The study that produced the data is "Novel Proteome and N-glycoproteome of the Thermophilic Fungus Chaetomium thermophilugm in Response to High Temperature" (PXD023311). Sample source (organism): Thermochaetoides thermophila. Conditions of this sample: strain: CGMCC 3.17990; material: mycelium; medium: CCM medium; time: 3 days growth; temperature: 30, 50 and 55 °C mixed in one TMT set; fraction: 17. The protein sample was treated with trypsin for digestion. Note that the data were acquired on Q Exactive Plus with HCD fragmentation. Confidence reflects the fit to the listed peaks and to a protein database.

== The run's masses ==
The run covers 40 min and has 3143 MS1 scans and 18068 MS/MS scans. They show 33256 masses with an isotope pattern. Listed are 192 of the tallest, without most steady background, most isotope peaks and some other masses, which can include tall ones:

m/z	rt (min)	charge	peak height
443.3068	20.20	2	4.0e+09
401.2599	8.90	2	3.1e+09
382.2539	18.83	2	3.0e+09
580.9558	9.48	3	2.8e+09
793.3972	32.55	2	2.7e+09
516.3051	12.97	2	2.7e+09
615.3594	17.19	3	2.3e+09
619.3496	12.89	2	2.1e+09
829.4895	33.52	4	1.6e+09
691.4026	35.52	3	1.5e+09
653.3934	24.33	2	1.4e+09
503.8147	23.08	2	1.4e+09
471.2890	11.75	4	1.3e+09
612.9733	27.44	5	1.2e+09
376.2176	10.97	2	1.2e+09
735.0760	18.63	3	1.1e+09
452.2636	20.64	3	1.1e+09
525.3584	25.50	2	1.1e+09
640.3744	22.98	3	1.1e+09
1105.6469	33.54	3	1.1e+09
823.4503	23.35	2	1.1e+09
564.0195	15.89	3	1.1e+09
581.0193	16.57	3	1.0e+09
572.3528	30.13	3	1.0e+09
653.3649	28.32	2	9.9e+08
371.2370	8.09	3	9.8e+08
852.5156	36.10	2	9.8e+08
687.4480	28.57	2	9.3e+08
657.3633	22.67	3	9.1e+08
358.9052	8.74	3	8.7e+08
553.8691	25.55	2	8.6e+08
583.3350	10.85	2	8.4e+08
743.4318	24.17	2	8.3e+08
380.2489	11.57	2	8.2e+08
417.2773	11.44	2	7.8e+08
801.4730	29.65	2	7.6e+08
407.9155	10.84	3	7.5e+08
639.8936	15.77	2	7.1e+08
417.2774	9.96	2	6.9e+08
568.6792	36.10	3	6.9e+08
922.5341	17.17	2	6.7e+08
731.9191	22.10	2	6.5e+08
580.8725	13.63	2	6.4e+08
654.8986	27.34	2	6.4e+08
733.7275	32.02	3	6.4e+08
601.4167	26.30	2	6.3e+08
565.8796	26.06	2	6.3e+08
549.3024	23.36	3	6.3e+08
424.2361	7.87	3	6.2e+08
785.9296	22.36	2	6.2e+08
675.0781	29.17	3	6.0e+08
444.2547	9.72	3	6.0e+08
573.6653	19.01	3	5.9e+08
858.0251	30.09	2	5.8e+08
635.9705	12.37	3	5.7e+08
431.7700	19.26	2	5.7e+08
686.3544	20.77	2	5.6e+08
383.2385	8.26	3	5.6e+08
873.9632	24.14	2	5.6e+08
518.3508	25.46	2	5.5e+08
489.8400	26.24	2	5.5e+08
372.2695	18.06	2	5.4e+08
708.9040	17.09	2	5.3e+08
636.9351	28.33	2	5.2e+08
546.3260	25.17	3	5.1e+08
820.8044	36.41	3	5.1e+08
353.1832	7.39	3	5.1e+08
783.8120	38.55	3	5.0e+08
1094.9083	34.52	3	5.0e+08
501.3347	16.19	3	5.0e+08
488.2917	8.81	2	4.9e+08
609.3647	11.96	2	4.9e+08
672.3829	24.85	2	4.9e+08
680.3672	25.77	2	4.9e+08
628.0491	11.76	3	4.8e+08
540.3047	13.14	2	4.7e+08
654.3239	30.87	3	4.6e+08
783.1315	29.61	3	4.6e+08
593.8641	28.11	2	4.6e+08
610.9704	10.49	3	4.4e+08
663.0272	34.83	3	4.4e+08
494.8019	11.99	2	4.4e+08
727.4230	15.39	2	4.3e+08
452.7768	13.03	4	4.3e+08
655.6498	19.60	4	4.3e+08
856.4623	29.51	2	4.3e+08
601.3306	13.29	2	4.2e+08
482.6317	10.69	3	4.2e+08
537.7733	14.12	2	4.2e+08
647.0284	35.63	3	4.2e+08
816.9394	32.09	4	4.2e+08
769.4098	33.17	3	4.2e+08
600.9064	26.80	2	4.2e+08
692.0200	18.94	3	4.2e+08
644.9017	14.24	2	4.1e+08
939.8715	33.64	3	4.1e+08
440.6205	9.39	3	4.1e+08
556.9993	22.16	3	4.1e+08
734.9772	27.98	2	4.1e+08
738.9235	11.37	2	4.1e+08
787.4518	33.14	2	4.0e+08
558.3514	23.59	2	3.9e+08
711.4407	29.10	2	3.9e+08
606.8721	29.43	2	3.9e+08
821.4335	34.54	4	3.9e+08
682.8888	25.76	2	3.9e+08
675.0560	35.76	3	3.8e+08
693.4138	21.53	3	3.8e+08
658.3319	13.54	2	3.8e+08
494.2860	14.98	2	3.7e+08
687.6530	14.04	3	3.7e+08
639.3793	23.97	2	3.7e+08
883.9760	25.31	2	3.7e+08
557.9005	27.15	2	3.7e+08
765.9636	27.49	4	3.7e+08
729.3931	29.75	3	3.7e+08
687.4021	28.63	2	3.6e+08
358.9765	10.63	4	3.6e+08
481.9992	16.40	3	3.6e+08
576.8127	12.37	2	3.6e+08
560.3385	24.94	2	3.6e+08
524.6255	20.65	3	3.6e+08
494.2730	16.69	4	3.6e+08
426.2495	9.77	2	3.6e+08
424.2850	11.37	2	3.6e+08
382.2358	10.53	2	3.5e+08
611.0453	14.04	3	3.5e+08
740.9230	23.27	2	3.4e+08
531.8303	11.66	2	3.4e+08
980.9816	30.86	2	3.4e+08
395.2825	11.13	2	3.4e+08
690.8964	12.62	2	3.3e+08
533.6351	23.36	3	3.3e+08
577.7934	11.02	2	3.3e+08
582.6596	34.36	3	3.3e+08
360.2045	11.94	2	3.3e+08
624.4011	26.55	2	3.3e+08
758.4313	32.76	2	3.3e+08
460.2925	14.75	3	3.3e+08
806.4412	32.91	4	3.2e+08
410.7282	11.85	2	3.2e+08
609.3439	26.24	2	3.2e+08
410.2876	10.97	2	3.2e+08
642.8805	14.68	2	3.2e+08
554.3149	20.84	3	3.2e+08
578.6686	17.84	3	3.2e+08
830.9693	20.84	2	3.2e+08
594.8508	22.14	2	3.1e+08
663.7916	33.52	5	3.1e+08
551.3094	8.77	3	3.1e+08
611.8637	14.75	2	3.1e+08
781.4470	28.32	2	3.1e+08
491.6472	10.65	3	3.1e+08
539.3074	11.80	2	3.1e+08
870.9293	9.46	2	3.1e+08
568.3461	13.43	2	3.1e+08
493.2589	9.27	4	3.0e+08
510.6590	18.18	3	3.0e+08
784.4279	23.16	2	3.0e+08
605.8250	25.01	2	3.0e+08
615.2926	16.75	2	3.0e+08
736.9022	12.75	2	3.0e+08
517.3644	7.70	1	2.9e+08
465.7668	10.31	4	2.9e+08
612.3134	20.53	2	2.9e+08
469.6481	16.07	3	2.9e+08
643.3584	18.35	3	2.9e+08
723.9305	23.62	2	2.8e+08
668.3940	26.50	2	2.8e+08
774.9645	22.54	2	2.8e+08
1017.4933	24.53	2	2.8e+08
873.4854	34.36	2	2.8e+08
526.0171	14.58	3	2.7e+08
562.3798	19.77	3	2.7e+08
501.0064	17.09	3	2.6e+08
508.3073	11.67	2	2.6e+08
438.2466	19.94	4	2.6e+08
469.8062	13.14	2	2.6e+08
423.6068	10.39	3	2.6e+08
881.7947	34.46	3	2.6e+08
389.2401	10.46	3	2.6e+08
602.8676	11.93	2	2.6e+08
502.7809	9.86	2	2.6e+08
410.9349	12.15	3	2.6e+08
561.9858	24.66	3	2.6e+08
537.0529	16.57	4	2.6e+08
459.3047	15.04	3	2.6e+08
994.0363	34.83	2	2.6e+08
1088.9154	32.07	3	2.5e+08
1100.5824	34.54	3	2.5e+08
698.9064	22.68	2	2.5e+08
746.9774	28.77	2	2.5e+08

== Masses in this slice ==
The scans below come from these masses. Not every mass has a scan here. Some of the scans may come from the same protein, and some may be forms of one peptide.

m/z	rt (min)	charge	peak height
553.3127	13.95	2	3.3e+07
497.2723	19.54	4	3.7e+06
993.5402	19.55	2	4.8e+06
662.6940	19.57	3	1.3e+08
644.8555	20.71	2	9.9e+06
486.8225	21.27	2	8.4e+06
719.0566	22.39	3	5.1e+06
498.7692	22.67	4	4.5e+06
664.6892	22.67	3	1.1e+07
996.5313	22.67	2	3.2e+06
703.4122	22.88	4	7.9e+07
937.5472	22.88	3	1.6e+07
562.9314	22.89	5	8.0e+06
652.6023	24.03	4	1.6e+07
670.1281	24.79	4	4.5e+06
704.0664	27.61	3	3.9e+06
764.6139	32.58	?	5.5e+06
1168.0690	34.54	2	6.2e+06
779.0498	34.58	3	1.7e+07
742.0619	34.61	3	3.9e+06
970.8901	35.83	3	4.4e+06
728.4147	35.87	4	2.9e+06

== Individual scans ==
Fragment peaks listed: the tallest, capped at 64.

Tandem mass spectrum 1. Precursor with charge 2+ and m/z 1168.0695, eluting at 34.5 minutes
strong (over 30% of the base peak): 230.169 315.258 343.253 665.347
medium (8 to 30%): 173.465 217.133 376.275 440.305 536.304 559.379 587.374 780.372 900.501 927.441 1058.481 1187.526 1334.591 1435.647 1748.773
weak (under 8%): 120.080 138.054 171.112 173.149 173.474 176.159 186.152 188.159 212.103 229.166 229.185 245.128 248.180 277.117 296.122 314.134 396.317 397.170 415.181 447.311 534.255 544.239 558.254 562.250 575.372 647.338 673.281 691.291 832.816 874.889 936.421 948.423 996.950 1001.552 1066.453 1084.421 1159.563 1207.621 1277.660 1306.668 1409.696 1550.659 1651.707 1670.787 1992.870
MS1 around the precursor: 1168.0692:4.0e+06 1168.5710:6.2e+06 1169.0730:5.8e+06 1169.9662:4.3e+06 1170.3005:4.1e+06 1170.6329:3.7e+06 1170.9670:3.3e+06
Peptide call: [TMT6plex]-LPFPTDTFEMFDEC[Carbamidomethyl]K[TMT6plex] (0.99)
From: Fimbrin (CTHT_0045270, G0S9B9, Chaetomium thermophilum)
Explained peaks:
* 120.08 = F immonium
* 217.13 = internal PF-CO
* 230.17 = tag ion
* 245.13 = internal PF
* 277.12 = internal FE
* 296.12 = internal PTD-H2O
* 314.13 = internal PTD
* 315.26 = a1
* 343.25 = b1
* 376.28 = y1
* 415.18 = internal PTDT
* 440.31 = b2
* 536.30 = y2
* 558.25 = internal PFPTD
* 559.38 = a3
* 562.25 = internal PTDTF
* 587.37 = b3
* 647.34 = y3-H2O
* 665.35 = y3
* 691.29 = internal PTDTFE
* 780.37 = y4
* 874.89 = y12++
* 900.50 = b6
* 927.44 = y5
* 948.42 = y13++
* 996.95 = y14++
* 1001.55 = b7
* 1058.48 = y6
* 1159.56 = precursor-NH3++
* 1187.53 = y7
* 1277.66 = b9
* 1334.59 = y8
* 1435.65 = y9
* 1550.66 = y10
* 1651.71 = y11
* 1670.79 = b12
* 1748.77 = y12
* 1992.87 = y14

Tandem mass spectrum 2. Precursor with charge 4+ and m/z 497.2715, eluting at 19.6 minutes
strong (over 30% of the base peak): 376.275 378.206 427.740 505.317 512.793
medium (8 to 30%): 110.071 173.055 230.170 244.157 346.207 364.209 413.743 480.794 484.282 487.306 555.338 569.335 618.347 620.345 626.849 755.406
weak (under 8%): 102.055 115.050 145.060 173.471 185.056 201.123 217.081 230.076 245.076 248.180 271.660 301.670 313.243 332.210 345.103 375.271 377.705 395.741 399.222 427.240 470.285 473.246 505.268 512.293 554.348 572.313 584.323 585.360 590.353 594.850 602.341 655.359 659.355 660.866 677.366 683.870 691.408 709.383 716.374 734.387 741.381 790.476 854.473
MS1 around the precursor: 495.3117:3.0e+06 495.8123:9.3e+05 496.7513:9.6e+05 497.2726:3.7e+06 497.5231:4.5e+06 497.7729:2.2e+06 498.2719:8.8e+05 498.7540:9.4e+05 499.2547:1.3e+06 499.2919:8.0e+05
Peptide call: [TMT6plex]-AM[Oxidation]GLHVIGIDGGDEK[TMT6plex] (0.99)
From: alcohol dehydrogenase (CTHT_0004620, G0RXX4, Chaetomium thermophilum)
Explained peaks:
* 102.06 = E immonium
* 110.07 = H immonium
* 115.05 = internal GG
* 145.06 = internal DG-CO
* 173.06 = internal DG
* 217.08 = internal DE-CO
* 230.08 = internal DGG
* 230.17 = tag ion
* 244.16 = y2-H2O++
* 245.08 = internal DE
* 301.67 = y3-H2O++
* 345.10 = internal DGGD
* 376.28 = y1
* 378.21 = b5++
* 399.22 = internal IGID
* 427.74 = b6++
* 484.28 = b7++
* 487.31 = y2-H2O
* 505.27 = b3
* 505.32 = y2
* 512.79 = b8++
* 554.35 = b4-CH4SO
* 569.34 = b9++
* 590.35 = a4
* 618.35 = b4
* 620.35 = y3
* 626.85 = b10++
* 655.36 = b11++
* 659.36 = y4-H2O
* 677.37 = y4
* 683.87 = b12++
* 691.41 = b5-CH4SO
* 716.37 = y5-H2O
* 734.39 = y5
* 741.38 = b13++
* 755.41 = b5
* 790.48 = b6-CH4SO
* 854.47 = b6

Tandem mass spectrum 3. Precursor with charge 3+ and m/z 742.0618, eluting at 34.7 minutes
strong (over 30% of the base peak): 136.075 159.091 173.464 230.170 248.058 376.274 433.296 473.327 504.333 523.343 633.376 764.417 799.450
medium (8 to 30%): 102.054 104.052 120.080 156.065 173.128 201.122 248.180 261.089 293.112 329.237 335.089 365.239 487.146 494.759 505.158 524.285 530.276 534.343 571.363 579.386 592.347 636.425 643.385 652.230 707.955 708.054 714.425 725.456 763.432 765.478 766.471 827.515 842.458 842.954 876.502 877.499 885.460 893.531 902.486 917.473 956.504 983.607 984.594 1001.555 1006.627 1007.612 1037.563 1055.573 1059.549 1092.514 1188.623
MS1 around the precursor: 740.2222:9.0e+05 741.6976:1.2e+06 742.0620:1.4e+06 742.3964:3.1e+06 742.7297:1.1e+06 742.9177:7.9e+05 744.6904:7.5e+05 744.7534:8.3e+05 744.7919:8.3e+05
Peptide call: TVGLSQLQEVYELMEAGK[TMT6plex] (0.99)
From: alcohol dehydrogenase (CTHT_0004620, G0RXX4, Chaetomium thermophilum)
Explained peaks:
* 102.05 = E immonium
* 104.05 = M immonium
* 136.08 = Y immonium
* 173.13 = a2
* 201.12 = b2
* 230.17 = tag ion
* 376.27 = y1
* 433.30 = y2
* 504.33 = y3
* 633.38 = y4
* 764.42 = y5
* 877.50 = y6
* 956.50 = b9
* 1037.56 = b10-H2O
* 1055.57 = b10

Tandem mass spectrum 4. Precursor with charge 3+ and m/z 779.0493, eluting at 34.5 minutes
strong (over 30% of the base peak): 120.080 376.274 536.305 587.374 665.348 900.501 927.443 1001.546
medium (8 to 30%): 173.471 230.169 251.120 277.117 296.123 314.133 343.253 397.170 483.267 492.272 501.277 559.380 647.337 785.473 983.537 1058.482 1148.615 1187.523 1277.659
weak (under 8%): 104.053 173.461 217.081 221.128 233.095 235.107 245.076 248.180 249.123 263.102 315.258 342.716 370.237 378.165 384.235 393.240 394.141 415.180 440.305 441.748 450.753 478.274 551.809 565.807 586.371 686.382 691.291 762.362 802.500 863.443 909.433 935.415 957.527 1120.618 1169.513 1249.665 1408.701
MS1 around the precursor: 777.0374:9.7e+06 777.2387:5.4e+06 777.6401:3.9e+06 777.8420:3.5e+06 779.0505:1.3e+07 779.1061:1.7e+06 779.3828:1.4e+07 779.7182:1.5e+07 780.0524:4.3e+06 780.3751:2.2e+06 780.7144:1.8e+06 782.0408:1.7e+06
Same neutral mass as scan 1, in a different charge state and at about the same time. The peaks in common include scan 1's b7, b9, y1, y2, y3, y5, y6 and y7.
Peptide call: [TMT6plex]-LPFPTDTFEMFDEC[Carbamidomethyl]K[TMT6plex] (0.99)
From: Fimbrin (CTHT_0045270, G0S9B9, Chaetomium thermophilum)
Explained peaks:
* 104.05 = M immonium
* 120.08 = F immonium
* 217.08 = internal TD
* 221.13 = internal TF-CO
* 230.17 = tag ion
* 235.11 = internal FD-CO
* 245.08 = internal DE
* 249.12 = internal TF
* 263.10 = internal FD
* 277.12 = internal FE
* 296.12 = internal PTD-H2O
* 314.13 = internal PTD
* 315.26 = a1
* 343.25 = b1
* 376.27 = y1
* 378.17 = internal TFE
* 394.14 = internal MFD
* 415.18 = internal PTDT
* 440.31 = b2
* 536.31 = y2
* 559.38 = a3
* 587.37 = b3
* 647.34 = y3-H2O
* 665.35 = y3
* 691.29 = internal PTDTFE
* 762.36 = y4-H2O
* 785.47 = b5
* 900.50 = b6
* 909.43 = y5-H2O
* 927.44 = y5
* 983.54 = b7-H2O
* 1001.55 = b7
* 1058.48 = y6
* 1120.62 = a8
* 1148.62 = b8
* 1169.51 = y7-H2O
* 1187.52 = y7
* 1249.67 = a9
* 1277.66 = b9
* 1408.70 = b10

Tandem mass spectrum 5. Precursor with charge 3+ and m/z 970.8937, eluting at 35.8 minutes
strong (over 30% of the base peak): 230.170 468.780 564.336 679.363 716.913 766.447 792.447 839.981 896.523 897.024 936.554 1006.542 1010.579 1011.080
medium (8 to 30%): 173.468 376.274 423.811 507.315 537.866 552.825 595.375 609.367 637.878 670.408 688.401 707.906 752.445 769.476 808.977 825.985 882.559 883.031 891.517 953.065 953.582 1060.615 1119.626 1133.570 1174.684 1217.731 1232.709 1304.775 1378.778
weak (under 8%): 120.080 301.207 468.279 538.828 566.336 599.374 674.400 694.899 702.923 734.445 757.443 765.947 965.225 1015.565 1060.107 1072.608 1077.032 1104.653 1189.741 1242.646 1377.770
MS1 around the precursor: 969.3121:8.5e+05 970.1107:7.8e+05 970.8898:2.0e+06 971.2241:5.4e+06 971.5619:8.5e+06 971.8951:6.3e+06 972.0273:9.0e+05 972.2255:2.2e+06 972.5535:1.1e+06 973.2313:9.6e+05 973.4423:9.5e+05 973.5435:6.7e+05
Peptide call: [TMT6plex]-SFK[TMT6plex]DPAIGTGVFLLDVLN[Deamidated]GMK[TMT6plex] (0.99)
From: Fimbrin (CTHT_0045270, G0S9B9, Chaetomium thermophilum)
Explained peaks:
* 120.08 = F immonium
* 230.17 = tag ion
* 376.27 = y1
* 468.78 = b4++
* 507.32 = y2
* 552.83 = b6++
* 564.34 = y3
* 609.37 = b7++
* 637.88 = b8++
* 679.36 = y4
* 688.40 = b9++
* 707.91 = b10-H2O++
* 716.91 = b10++
* 757.44 = b11-H2O++
* 766.45 = b11++
* 792.45 = y5
* 839.98 = b12++
* 891.52 = y6
* 896.52 = b13++
* 897.02 = b13++ 13C
* 936.55 = b4
* 953.07 = b14++
* 1006.54 = y7
* 1010.58 = b15++
* 1011.08 = b15++ 13C
* 1060.11 = b16++
* 1060.62 = b16++ 13C
* 1104.65 = b6
* 1119.63 = y8
* 1217.73 = b7
* 1232.71 = y9

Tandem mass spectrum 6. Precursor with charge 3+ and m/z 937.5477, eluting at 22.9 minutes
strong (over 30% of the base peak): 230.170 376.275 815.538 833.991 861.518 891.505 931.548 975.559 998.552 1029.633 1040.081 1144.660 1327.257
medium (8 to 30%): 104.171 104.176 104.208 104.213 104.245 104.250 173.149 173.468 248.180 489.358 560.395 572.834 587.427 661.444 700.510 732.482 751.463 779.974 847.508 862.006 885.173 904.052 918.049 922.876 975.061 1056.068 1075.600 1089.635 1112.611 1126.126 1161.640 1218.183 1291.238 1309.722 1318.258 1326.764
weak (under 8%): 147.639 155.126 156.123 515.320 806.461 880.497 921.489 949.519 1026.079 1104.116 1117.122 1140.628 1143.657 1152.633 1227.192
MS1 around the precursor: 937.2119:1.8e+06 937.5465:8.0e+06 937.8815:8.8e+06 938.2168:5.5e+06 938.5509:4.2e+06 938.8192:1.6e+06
Peptide call: [TMT6plex]-K[TMT6plex]LDVDDK[TMT6plex]GYIDEATAIK[TMT6plex] (0.99)
From: Fimbrin (CTHT_0045270, G0S9B9, Chaetomium thermophilum)
Explained peaks:
* 230.17 = tag ion
* 376.28 = y1
* 489.36 = y2
* 515.32 = b5++
* 560.40 = y3
* 572.83 = b6++
* 587.43 = b1
* 661.44 = y4
* 700.51 = b2
* 732.48 = y5
* 751.46 = b7++
* 779.97 = b8++
* 815.54 = b3
* 833.99 = y11++
* 861.52 = y6
* 891.51 = y12++
* 918.05 = b10++
* 931.55 = precursor-H2O+++
* 975.56 = b11++
* 998.55 = y14++
* 1029.63 = b5
* 1040.08 = b12++
* 1056.07 = y15++
* 1075.60 = b13++
* 1089.64 = y8
* 1112.61 = y16++
* 1117.12 = b14-H2O++
* 1126.13 = b14++
* 1144.66 = b6
* 1152.63 = b15-H2O++
* 1161.64 = b15++
* 1218.18 = b16++
* 1309.72 = y10

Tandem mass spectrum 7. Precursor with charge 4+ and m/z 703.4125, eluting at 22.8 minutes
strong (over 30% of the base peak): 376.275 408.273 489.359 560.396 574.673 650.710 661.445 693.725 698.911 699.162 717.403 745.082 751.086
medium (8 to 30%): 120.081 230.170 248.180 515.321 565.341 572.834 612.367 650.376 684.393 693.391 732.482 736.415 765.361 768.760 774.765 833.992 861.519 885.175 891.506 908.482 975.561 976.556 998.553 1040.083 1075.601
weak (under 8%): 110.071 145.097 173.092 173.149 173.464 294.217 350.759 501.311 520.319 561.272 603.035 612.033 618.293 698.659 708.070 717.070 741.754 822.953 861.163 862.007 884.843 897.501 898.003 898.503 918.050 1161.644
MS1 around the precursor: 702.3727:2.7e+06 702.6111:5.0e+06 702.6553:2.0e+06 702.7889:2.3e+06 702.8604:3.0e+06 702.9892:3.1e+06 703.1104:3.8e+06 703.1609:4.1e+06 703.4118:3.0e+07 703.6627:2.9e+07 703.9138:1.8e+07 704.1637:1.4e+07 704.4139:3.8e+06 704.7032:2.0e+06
Same neutral mass as scan 6, at another charge and at about the same time. The peaks in common include scan 6's y2, y3, y4, y5, y6, y11++, y12++ and y14++.
Peptide call: [TMT6plex]-K[TMT6plex]LDVDDK[TMT6plex]GYIDEATAIK[TMT6plex] (0.99)
From: Fimbrin (CTHT_0045270, G0S9B9, Chaetomium thermophilum)
Explained peaks:
* 145.10 = internal AT-CO
* 173.09 = internal AT
* 230.17 = tag ion
* 294.22 = b1++
* 350.76 = b2++
* 376.28 = y1
* 408.27 = b3++
* 489.36 = y2
* 501.31 = b7+++
* 515.32 = b5++
* 520.32 = b8+++
* 560.40 = y3
* 572.83 = b6++
* 574.67 = b9+++
* 612.37 = b10+++
* 650.71 = b11+++
* 661.45 = y4
* 693.73 = b12+++
* 698.91 = precursor-H2O++++
* 699.16 = precursor-NH3++++
* 717.40 = b13+++
* 732.48 = y5
* 751.09 = b14+++
* 774.77 = b15+++
* 833.99 = y11++
* 861.52 = y6
* 891.51 = y12++
* 918.05 = b10++
* 975.56 = b11++
* 976.56 = y7
* 998.55 = y14++
* 1040.08 = b12++
* 1075.60 = b13++
* 1161.64 = b15++

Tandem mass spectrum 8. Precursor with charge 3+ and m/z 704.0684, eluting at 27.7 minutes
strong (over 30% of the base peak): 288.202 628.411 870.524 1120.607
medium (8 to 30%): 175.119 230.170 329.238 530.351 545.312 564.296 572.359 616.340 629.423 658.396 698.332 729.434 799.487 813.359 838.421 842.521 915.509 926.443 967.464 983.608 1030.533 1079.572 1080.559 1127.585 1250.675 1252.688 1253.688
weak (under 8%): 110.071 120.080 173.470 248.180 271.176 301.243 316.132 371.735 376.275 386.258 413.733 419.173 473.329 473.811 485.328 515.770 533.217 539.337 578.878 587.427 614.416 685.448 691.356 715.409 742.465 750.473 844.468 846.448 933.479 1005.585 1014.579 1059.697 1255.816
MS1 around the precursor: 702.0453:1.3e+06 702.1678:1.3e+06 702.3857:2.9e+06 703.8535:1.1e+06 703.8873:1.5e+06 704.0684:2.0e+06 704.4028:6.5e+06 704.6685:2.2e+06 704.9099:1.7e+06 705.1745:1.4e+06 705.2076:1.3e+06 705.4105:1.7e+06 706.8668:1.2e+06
Peptide call: [TMT6plex]-GVVSIGGALPPSMVPSVSAR (0.98)
From: Phospholipase/carboxylesterase/thioesterase domain-containing protein (CTHT_0066650, G0SGK4, Chaetomium thermophilum)
Explained peaks:
* 175.12 = y1
* 230.17 = tag ion
* 316.13 = internal PSM
* 386.26 = b2
* 485.33 = b3
* 515.77 = y10++
* 564.30 = y11++
* 572.36 = b4
* 616.34 = y6
* 685.45 = b5
* 715.41 = y7
* 742.47 = b6
* 799.49 = b7
* 846.45 = y8
* 870.52 = b8
* 933.48 = y9
* 983.61 = b9
* 1030.53 = y10
* 1127.59 = y11

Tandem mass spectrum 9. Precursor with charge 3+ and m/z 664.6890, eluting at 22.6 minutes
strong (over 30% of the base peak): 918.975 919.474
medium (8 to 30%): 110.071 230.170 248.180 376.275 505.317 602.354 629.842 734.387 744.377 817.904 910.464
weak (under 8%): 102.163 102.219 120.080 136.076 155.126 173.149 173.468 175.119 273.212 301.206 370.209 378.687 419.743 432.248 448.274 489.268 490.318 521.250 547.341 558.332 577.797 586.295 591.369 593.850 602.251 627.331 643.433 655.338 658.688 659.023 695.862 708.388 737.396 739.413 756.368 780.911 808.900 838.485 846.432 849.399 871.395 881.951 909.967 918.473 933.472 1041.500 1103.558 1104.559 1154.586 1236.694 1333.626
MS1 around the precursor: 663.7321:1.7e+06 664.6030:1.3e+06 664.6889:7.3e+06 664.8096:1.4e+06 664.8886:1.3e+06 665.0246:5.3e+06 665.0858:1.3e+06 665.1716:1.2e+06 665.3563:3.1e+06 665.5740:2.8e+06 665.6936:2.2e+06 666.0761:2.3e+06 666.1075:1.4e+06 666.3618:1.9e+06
Compared with scan 2, this peptide measures about 5.99 Da heavier. Shared peaks include that scan's y1, y2 and y5. Moved by the same mass, divided by the ion's charge: scan 2's b10++ to 629.84, b13++ to 744.38.
Peptide call: [TMT6plex]-AMGLHVIGIDGGDEK[TMT6plex] with a sodium ion in place of a proton (+21.982 Da) (unlocalised) (0.90)
From: alcohol dehydrogenase (CTHT_0004620, G0RXX4, Chaetomium thermophilum)
Explained peaks:
* 110.07 = H immonium
* 230.17 = tag ion
* 273.21 = a1
* 301.21 = b1
* 370.21 = b5++
* 376.28 = y1
* 419.74 = b6++
* 432.25 = b2
* 489.27 = b3
* 505.32 = y2
* 521.25 = y8++
* 577.80 = y9++
* 602.35 = b4
* 627.33 = y10++
* 629.84 = b10++
* 658.69 = precursor-H2O+++
* 659.02 = precursor-H2O+++ 13C
* 695.86 = y11++
* 734.39 = y5
* 739.41 = b5
* 744.38 = b13++
* 780.91 = y13++
* 808.90 = b14++
* 838.49 = b6
* 846.43 = y14++
* 871.40 = y6
* 1041.50 = y8
* 1154.59 = y9

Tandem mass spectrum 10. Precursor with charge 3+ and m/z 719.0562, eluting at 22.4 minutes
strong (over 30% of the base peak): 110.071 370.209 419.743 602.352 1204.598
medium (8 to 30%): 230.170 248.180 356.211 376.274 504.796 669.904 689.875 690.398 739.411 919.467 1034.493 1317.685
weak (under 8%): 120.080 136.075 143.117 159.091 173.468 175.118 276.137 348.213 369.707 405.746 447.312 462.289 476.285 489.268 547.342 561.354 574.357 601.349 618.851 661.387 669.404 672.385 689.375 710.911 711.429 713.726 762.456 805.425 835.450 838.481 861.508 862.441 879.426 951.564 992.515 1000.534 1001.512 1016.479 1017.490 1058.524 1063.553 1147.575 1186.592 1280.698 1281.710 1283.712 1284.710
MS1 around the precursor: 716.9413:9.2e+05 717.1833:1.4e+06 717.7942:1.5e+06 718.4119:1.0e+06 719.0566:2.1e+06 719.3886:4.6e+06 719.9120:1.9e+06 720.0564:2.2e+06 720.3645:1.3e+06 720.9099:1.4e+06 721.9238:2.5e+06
Relative to scan 9, the neutral mass is about 163.10 Da heavier. The peaks in common include that scan's b3, b4, b5, b5++, b6 and b6++. Shifted by that mass: that scan's y6 to 1034.49 (y8 here), y8 to 1204.60 (y10 here), y9 to 1317.69 (y11 here).
Peptide call: [TMT6plex]-AMGLHVIGIDGGDEK[TMT6plex]GQ (0.99)
From: alcohol dehydrogenase (CTHT_0004620, G0RXX4, Chaetomium thermophilum)
Explained peaks:
* 110.07 = H immonium
* 230.17 = tag ion
* 370.21 = b5++
* 419.74 = b6++
* 476.29 = b7++
* 489.27 = b3
* 504.80 = b8++
* 561.35 = y3
* 574.36 = a4
* 602.35 = b4
* 618.85 = b10++
* 672.39 = y4-H2O
* 690.40 = y4
* 739.41 = b5
* 805.43 = y5
* 838.48 = b6
* 862.44 = y6
* 919.47 = y7
* 951.56 = b7
* 1016.48 = y8-H2O
* 1017.49 = y8-H2O 13C
* 1034.49 = y8
* 1147.58 = y9
* 1186.59 = y10-H2O
* 1204.60 = y10
* 1317.69 = y11

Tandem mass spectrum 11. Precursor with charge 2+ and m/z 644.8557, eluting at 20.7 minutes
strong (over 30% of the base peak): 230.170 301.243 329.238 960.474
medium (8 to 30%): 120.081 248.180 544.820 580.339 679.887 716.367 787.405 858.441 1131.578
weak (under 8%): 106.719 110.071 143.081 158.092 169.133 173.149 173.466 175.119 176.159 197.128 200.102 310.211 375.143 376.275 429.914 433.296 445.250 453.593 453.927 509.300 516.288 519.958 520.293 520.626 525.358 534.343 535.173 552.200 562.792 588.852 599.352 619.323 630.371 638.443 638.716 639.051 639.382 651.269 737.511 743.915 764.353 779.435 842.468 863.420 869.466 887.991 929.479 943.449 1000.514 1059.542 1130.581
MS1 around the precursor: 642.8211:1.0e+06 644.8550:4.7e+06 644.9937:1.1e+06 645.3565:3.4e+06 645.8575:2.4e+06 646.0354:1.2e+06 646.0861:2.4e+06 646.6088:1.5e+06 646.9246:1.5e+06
Peptide call: [TMT6plex]-VPVLVC[Carbamidomethyl]C[Carbamidomethyl]GR (0.99)
From: Phospholipase/carboxylesterase/thioesterase domain-containing protein (CTHT_0066650, G0SGK4, Chaetomium thermophilum)
Explained peaks:
* 158.09 = y1-NH3
* 169.13 = internal PV-CO
* 175.12 = y1
* 197.13 = internal PV
* 230.17 = tag ion
* 301.24 = a1
* 310.21 = internal PVL
* 329.24 = b1
* 375.14 = y3-NH3
* 525.36 = b3
* 535.17 = y4-NH3
* 552.20 = y4
* 638.44 = b4
* 651.27 = y5
* 737.51 = b5
* 764.35 = y6
* 863.42 = y7
* 943.45 = y8-NH3
* 960.47 = y8

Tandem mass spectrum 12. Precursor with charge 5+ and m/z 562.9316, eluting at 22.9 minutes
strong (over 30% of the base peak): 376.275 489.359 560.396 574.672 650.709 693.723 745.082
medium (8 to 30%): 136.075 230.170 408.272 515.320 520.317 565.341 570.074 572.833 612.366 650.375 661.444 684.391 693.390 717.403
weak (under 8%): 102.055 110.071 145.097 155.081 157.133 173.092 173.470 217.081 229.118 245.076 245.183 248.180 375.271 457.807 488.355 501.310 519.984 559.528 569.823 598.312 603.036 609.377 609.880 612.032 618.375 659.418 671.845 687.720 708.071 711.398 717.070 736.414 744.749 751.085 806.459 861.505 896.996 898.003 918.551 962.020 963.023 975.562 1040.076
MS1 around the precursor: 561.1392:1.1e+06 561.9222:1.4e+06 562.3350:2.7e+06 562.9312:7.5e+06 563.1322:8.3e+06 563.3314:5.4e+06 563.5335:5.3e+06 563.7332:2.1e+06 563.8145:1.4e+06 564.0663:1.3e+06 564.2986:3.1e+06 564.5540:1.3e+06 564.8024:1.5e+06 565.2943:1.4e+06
Same neutral mass as scan 6, in a different charge state and at about the same time. Shared peaks include that scan's b5++, b6++, b11++, b12++, y1, y2, y3 and y4.
Peptide call: [TMT6plex]-K[TMT6plex]LDVDDK[TMT6plex]GYIDEATAIK[TMT6plex] (0.99)
From: Fimbrin (CTHT_0045270, G0S9B9, Chaetomium thermophilum)
Explained peaks:
* 102.06 = E immonium
* 136.08 = Y immonium
* 145.10 = internal AT-CO
* 155.08 = internal AT-H2O
* 173.09 = internal AT
* 217.08 = internal DE-CO
* 229.12 = internal LD
* 230.17 = tag ion
* 245.08 = internal DE
* 245.18 = y2++
* 376.28 = y1
* 408.27 = b3++
* 457.81 = b4++
* 489.36 = y2
* 501.31 = b7+++
* 515.32 = b5++
* 520.32 = b8+++
* 559.53 = precursor-NH3^5
* 560.40 = y3
* 572.83 = b6++
* 574.67 = b9+++
* 612.37 = b10+++
* 650.71 = b11+++
* 661.44 = y4
* 693.72 = b12+++
* 717.40 = b13+++
* 751.09 = b14+++
* 861.51 = b9++
* 975.56 = b11++
* 1040.08 = b12++

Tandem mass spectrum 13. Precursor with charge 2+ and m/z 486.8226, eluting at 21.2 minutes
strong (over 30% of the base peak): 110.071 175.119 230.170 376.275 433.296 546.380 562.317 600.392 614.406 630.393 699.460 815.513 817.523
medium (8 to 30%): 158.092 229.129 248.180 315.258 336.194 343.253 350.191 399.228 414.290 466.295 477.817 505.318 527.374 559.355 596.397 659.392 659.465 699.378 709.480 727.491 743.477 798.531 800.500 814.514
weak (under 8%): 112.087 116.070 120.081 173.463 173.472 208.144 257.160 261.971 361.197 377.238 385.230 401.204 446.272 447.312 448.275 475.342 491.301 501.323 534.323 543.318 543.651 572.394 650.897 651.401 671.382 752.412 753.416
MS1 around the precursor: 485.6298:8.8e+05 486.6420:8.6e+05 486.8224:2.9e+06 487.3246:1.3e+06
Peptide call: [TMT6plex]-LAISIAR (0.90); alternatively [TMT6plex]-IAISLAR (0.10)
From: Fimbrin (CTHT_0045270, G0S9B9, Chaetomium thermophilum)
Explained peaks for the first candidate:
* 112.09 = R-NH3 immonium
* 158.09 = y1-NH3
* 175.12 = y1
* 229.13 = y2-NH3
* 230.17 = tag ion
* 315.26 = a1
* 343.25 = b1
* 414.29 = b2
* 446.27 = y4
* 477.82 = precursor-H2O++
* 527.37 = b3
* 559.36 = y5
* 596.40 = b4-H2O
* 614.41 = b4
* 630.39 = y6
* 709.48 = b5-H2O
* 727.49 = b5
* 798.53 = b6

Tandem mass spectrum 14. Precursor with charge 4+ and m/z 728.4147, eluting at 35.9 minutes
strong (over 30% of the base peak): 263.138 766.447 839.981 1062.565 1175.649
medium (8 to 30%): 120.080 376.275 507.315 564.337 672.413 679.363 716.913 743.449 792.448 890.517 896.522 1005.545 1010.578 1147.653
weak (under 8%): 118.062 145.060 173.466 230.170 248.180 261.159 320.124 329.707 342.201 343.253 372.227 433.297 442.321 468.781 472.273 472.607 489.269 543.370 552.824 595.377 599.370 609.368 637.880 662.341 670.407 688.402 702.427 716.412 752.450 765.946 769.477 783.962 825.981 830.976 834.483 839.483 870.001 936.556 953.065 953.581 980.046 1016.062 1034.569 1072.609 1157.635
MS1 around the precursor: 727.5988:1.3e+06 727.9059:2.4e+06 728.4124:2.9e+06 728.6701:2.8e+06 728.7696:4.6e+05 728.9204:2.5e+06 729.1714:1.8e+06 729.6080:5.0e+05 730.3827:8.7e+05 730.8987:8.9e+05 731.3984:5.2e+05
Same neutral mass as scan 5, in a different charge state and at about the same time. The peaks in common include that scan's b13++, b14++, b15++, y1, y2, y3, y4 and y5.
Peptide call: [TMT6plex]-SFK[TMT6plex]DPAIGTGVFLLDVLN[Deamidated]GMK[TMT6plex] (0.90)
From: Fimbrin (CTHT_0045270, G0S9B9, Chaetomium thermophilum)
Explained peaks:
* 120.08 = F immonium
* 230.17 = tag ion
* 342.20 = internal LLD
* 376.28 = y1
* 468.78 = b4++
* 489.27 = internal FLLD
* 507.32 = y2
* 552.82 = b6++
* 564.34 = y3
* 609.37 = b7++
* 637.88 = b8++
* 662.34 = y4-NH3
* 679.36 = y4
* 688.40 = b9++
* 716.91 = b10++
* 766.45 = b11++
* 792.45 = y5
* 830.98 = b12-H2O++
* 839.98 = b12++
* 896.52 = b13++
* 936.56 = b4
* 953.07 = b14++
* 1010.58 = b15++

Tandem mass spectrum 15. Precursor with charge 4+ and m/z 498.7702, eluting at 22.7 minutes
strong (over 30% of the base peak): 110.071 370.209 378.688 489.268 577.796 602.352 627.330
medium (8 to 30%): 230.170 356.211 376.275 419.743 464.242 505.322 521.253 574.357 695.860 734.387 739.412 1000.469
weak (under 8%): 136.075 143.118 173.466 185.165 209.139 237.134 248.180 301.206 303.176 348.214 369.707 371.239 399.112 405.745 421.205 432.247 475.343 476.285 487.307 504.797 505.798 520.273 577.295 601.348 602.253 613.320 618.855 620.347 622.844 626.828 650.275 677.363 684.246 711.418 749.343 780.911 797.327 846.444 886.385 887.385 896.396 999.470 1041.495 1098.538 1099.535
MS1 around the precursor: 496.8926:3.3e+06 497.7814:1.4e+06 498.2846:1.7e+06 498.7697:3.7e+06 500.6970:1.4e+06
Same neutral mass as scan 9, in a different charge state and at about the same time. The peaks in common include that scan's y2, y5, y8, y8++, y9++, y10++, y11++ and y13++.
Peptide call: [TMT6plex]-AMGLHVIGIDGGDEK[TMT6plex] plus a sodium ion in place of a proton (+21.982 Da), site not determined (0.90)
From: alcohol dehydrogenase (CTHT_0004620, G0RXX4, Chaetomium thermophilum)
Explained peaks:
* 110.07 = H immonium
* 209.14 = internal HV-CO
* 230.17 = tag ion
* 237.13 = internal HV
* 301.21 = b1
* 370.21 = b5++
* 376.28 = y1
* 419.74 = b6++
* 421.21 = internal IGID[Cation:Na]
* 432.25 = b2
* 464.24 = y11+++
* 476.29 = b7++
* 487.31 = y2-H2O
* 489.27 = b3
* 504.80 = b8++
* 505.32 = y2
* 521.25 = y8++
* 574.36 = a4
* 577.80 = y9++
* 602.35 = b4
* 620.35 = y3
* 627.33 = y10++
* 677.36 = y4
* 695.86 = y11++
* 711.42 = a5
* 734.39 = y5
* 739.41 = b5
* 780.91 = y13++
* 1041.50 = y8

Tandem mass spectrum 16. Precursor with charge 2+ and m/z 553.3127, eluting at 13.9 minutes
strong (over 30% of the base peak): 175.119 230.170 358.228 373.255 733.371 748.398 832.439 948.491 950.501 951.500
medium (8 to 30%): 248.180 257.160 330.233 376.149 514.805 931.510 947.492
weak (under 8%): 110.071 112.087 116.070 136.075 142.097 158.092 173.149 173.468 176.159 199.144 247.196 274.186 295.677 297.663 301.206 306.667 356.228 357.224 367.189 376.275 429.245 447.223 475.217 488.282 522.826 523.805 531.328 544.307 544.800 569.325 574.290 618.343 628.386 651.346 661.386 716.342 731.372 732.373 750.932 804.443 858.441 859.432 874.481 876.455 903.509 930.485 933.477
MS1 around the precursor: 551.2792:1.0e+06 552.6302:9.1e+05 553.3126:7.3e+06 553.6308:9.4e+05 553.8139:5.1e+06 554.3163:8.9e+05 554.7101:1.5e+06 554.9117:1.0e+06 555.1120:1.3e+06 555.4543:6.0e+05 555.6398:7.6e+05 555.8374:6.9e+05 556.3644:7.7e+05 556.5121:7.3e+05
Peptide call: [TMT6plex]-QPYDVVR (0.99)
From: Fimbrin (CTHT_0045270, G0S9B9, Chaetomium thermophilum)
Explained peaks:
* 112.09 = R-NH3 immonium
* 136.08 = Y immonium
* 158.09 = y1-NH3
* 175.12 = y1
* 199.14 = internal VV
* 230.17 = tag ion
* 257.16 = y2-NH3
* 274.19 = y2
* 330.23 = a1
* 356.23 = y3-NH3
* 358.23 = b1
* 373.26 = y3
* 376.15 = internal PYD
* 475.22 = internal PYDV
* 488.28 = y4
* 544.31 = precursor-H2O++
* 544.80 = precursor-NH3++
* 574.29 = internal PYDVV
* 618.34 = b3
* 651.35 = y5
* 716.34 = b4-NH3
* 731.37 = y6-NH3
* 733.37 = b4
* 748.40 = y6
* 804.44 = a5
* 832.44 = b5
* 903.51 = a6
* 931.51 = b6

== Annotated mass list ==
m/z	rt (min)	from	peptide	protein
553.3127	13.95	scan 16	[TMT6plex]-QPYDVVR	Fimbrin (G0S9B9)
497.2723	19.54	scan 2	[TMT6plex]-AM[Oxidation]GLHVIGIDGGDEK[TMT6plex]	alcohol dehydrogenase (G0RXX4)
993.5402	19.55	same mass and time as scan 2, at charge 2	[TMT6plex]-AM[Oxidation]GLHVIGIDGGDEK[TMT6plex]	alcohol dehydrogenase (G0RXX4)
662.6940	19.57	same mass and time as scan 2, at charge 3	[TMT6plex]-AM[Oxidation]GLHVIGIDGGDEK[TMT6plex]	alcohol dehydrogenase (G0RXX4)
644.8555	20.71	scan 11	[TMT6plex]-VPVLVC[Carbamidomethyl]C[Carbamidomethyl]GR	Phospholipase/carboxylesterase/thioesterase domain-containing protein (G0SGK4)
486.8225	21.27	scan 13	[TMT6plex]-LAISIAR	Fimbrin (G0S9B9)
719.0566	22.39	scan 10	[TMT6plex]-AMGLHVIGIDGGDEK[TMT6plex]GQ	alcohol dehydrogenase (G0RXX4)
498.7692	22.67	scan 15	[TMT6plex]-AMGLHVIGIDGGDEK[TMT6plex] with a sodium ion in place of a proton (+21.982 Da); the site is not settled	alcohol dehydrogenase (G0RXX4)
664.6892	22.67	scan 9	[TMT6plex]-AMGLHVIGIDGGDEK[TMT6plex] with a sodium ion in place of a proton (+21.982 Da); the site is not settled	alcohol dehydrogenase (G0RXX4)
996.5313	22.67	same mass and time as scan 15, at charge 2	[TMT6plex]-AMGLHVIGIDGGDEK[TMT6plex] plus a sodium ion in place of a proton (+21.982 Da), site not determined	alcohol dehydrogenase (G0RXX4)
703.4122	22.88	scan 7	[TMT6plex]-K[TMT6plex]LDVDDK[TMT6plex]GYIDEATAIK[TMT6plex]	Fimbrin (G0S9B9)
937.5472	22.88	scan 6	[TMT6plex]-K[TMT6plex]LDVDDK[TMT6plex]GYIDEATAIK[TMT6plex]	Fimbrin (G0S9B9)
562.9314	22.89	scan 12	[TMT6plex]-K[TMT6plex]LDVDDK[TMT6plex]GYIDEATAIK[TMT6plex]	Fimbrin (G0S9B9)
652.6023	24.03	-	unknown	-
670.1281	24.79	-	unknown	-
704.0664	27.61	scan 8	[TMT6plex]-GVVSIGGALPPSMVPSVSAR	Phospholipase/carboxylesterase/thioesterase domain-containing protein (G0SGK4)
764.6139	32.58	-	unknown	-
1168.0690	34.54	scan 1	[TMT6plex]-LPFPTDTFEMFDEC[Carbamidomethyl]K[TMT6plex]	Fimbrin (G0S9B9)
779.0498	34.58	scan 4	[TMT6plex]-LPFPTDTFEMFDEC[Carbamidomethyl]K[TMT6plex]	Fimbrin (G0S9B9)
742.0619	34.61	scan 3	TVGLSQLQEVYELMEAGK[TMT6plex]	alcohol dehydrogenase (G0RXX4)
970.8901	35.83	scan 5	[TMT6plex]-SFK[TMT6plex]DPAIGTGVFLLDVLN[Deamidated]GMK[TMT6plex]	Fimbrin (G0S9B9)
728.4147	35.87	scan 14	[TMT6plex]-SFK[TMT6plex]DPAIGTGVFLLDVLN[Deamidated]GMK[TMT6plex]	Fimbrin (G0S9B9)

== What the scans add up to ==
- Scans 1, 4, 5, 6, 7, 12, 13, 14 and 16: 5 peptides of Fimbrin (CTHT_0045270, G0S9B9, Chaetomium thermophilum). These scans cover residues 29-45, 53-59, 163-177, 563-583 and 607-613 of its 651 residues.
- Scans 2, 3, 9, 10 and 15: 3 peptides of alcohol dehydrogenase (CTHT_0004620, G0RXX4, Chaetomium thermophilum). These scans cover residues 196-212 and 325-342 of its 353 residues.
- Scans 8 and 11: 2 peptides of Phospholipase/carboxylesterase/thioesterase domain-containing protein (CTHT_0066650, G0SGK4, Chaetomium thermophilum). These scans cover residues 197-216 and 221-229 of its 286 residues.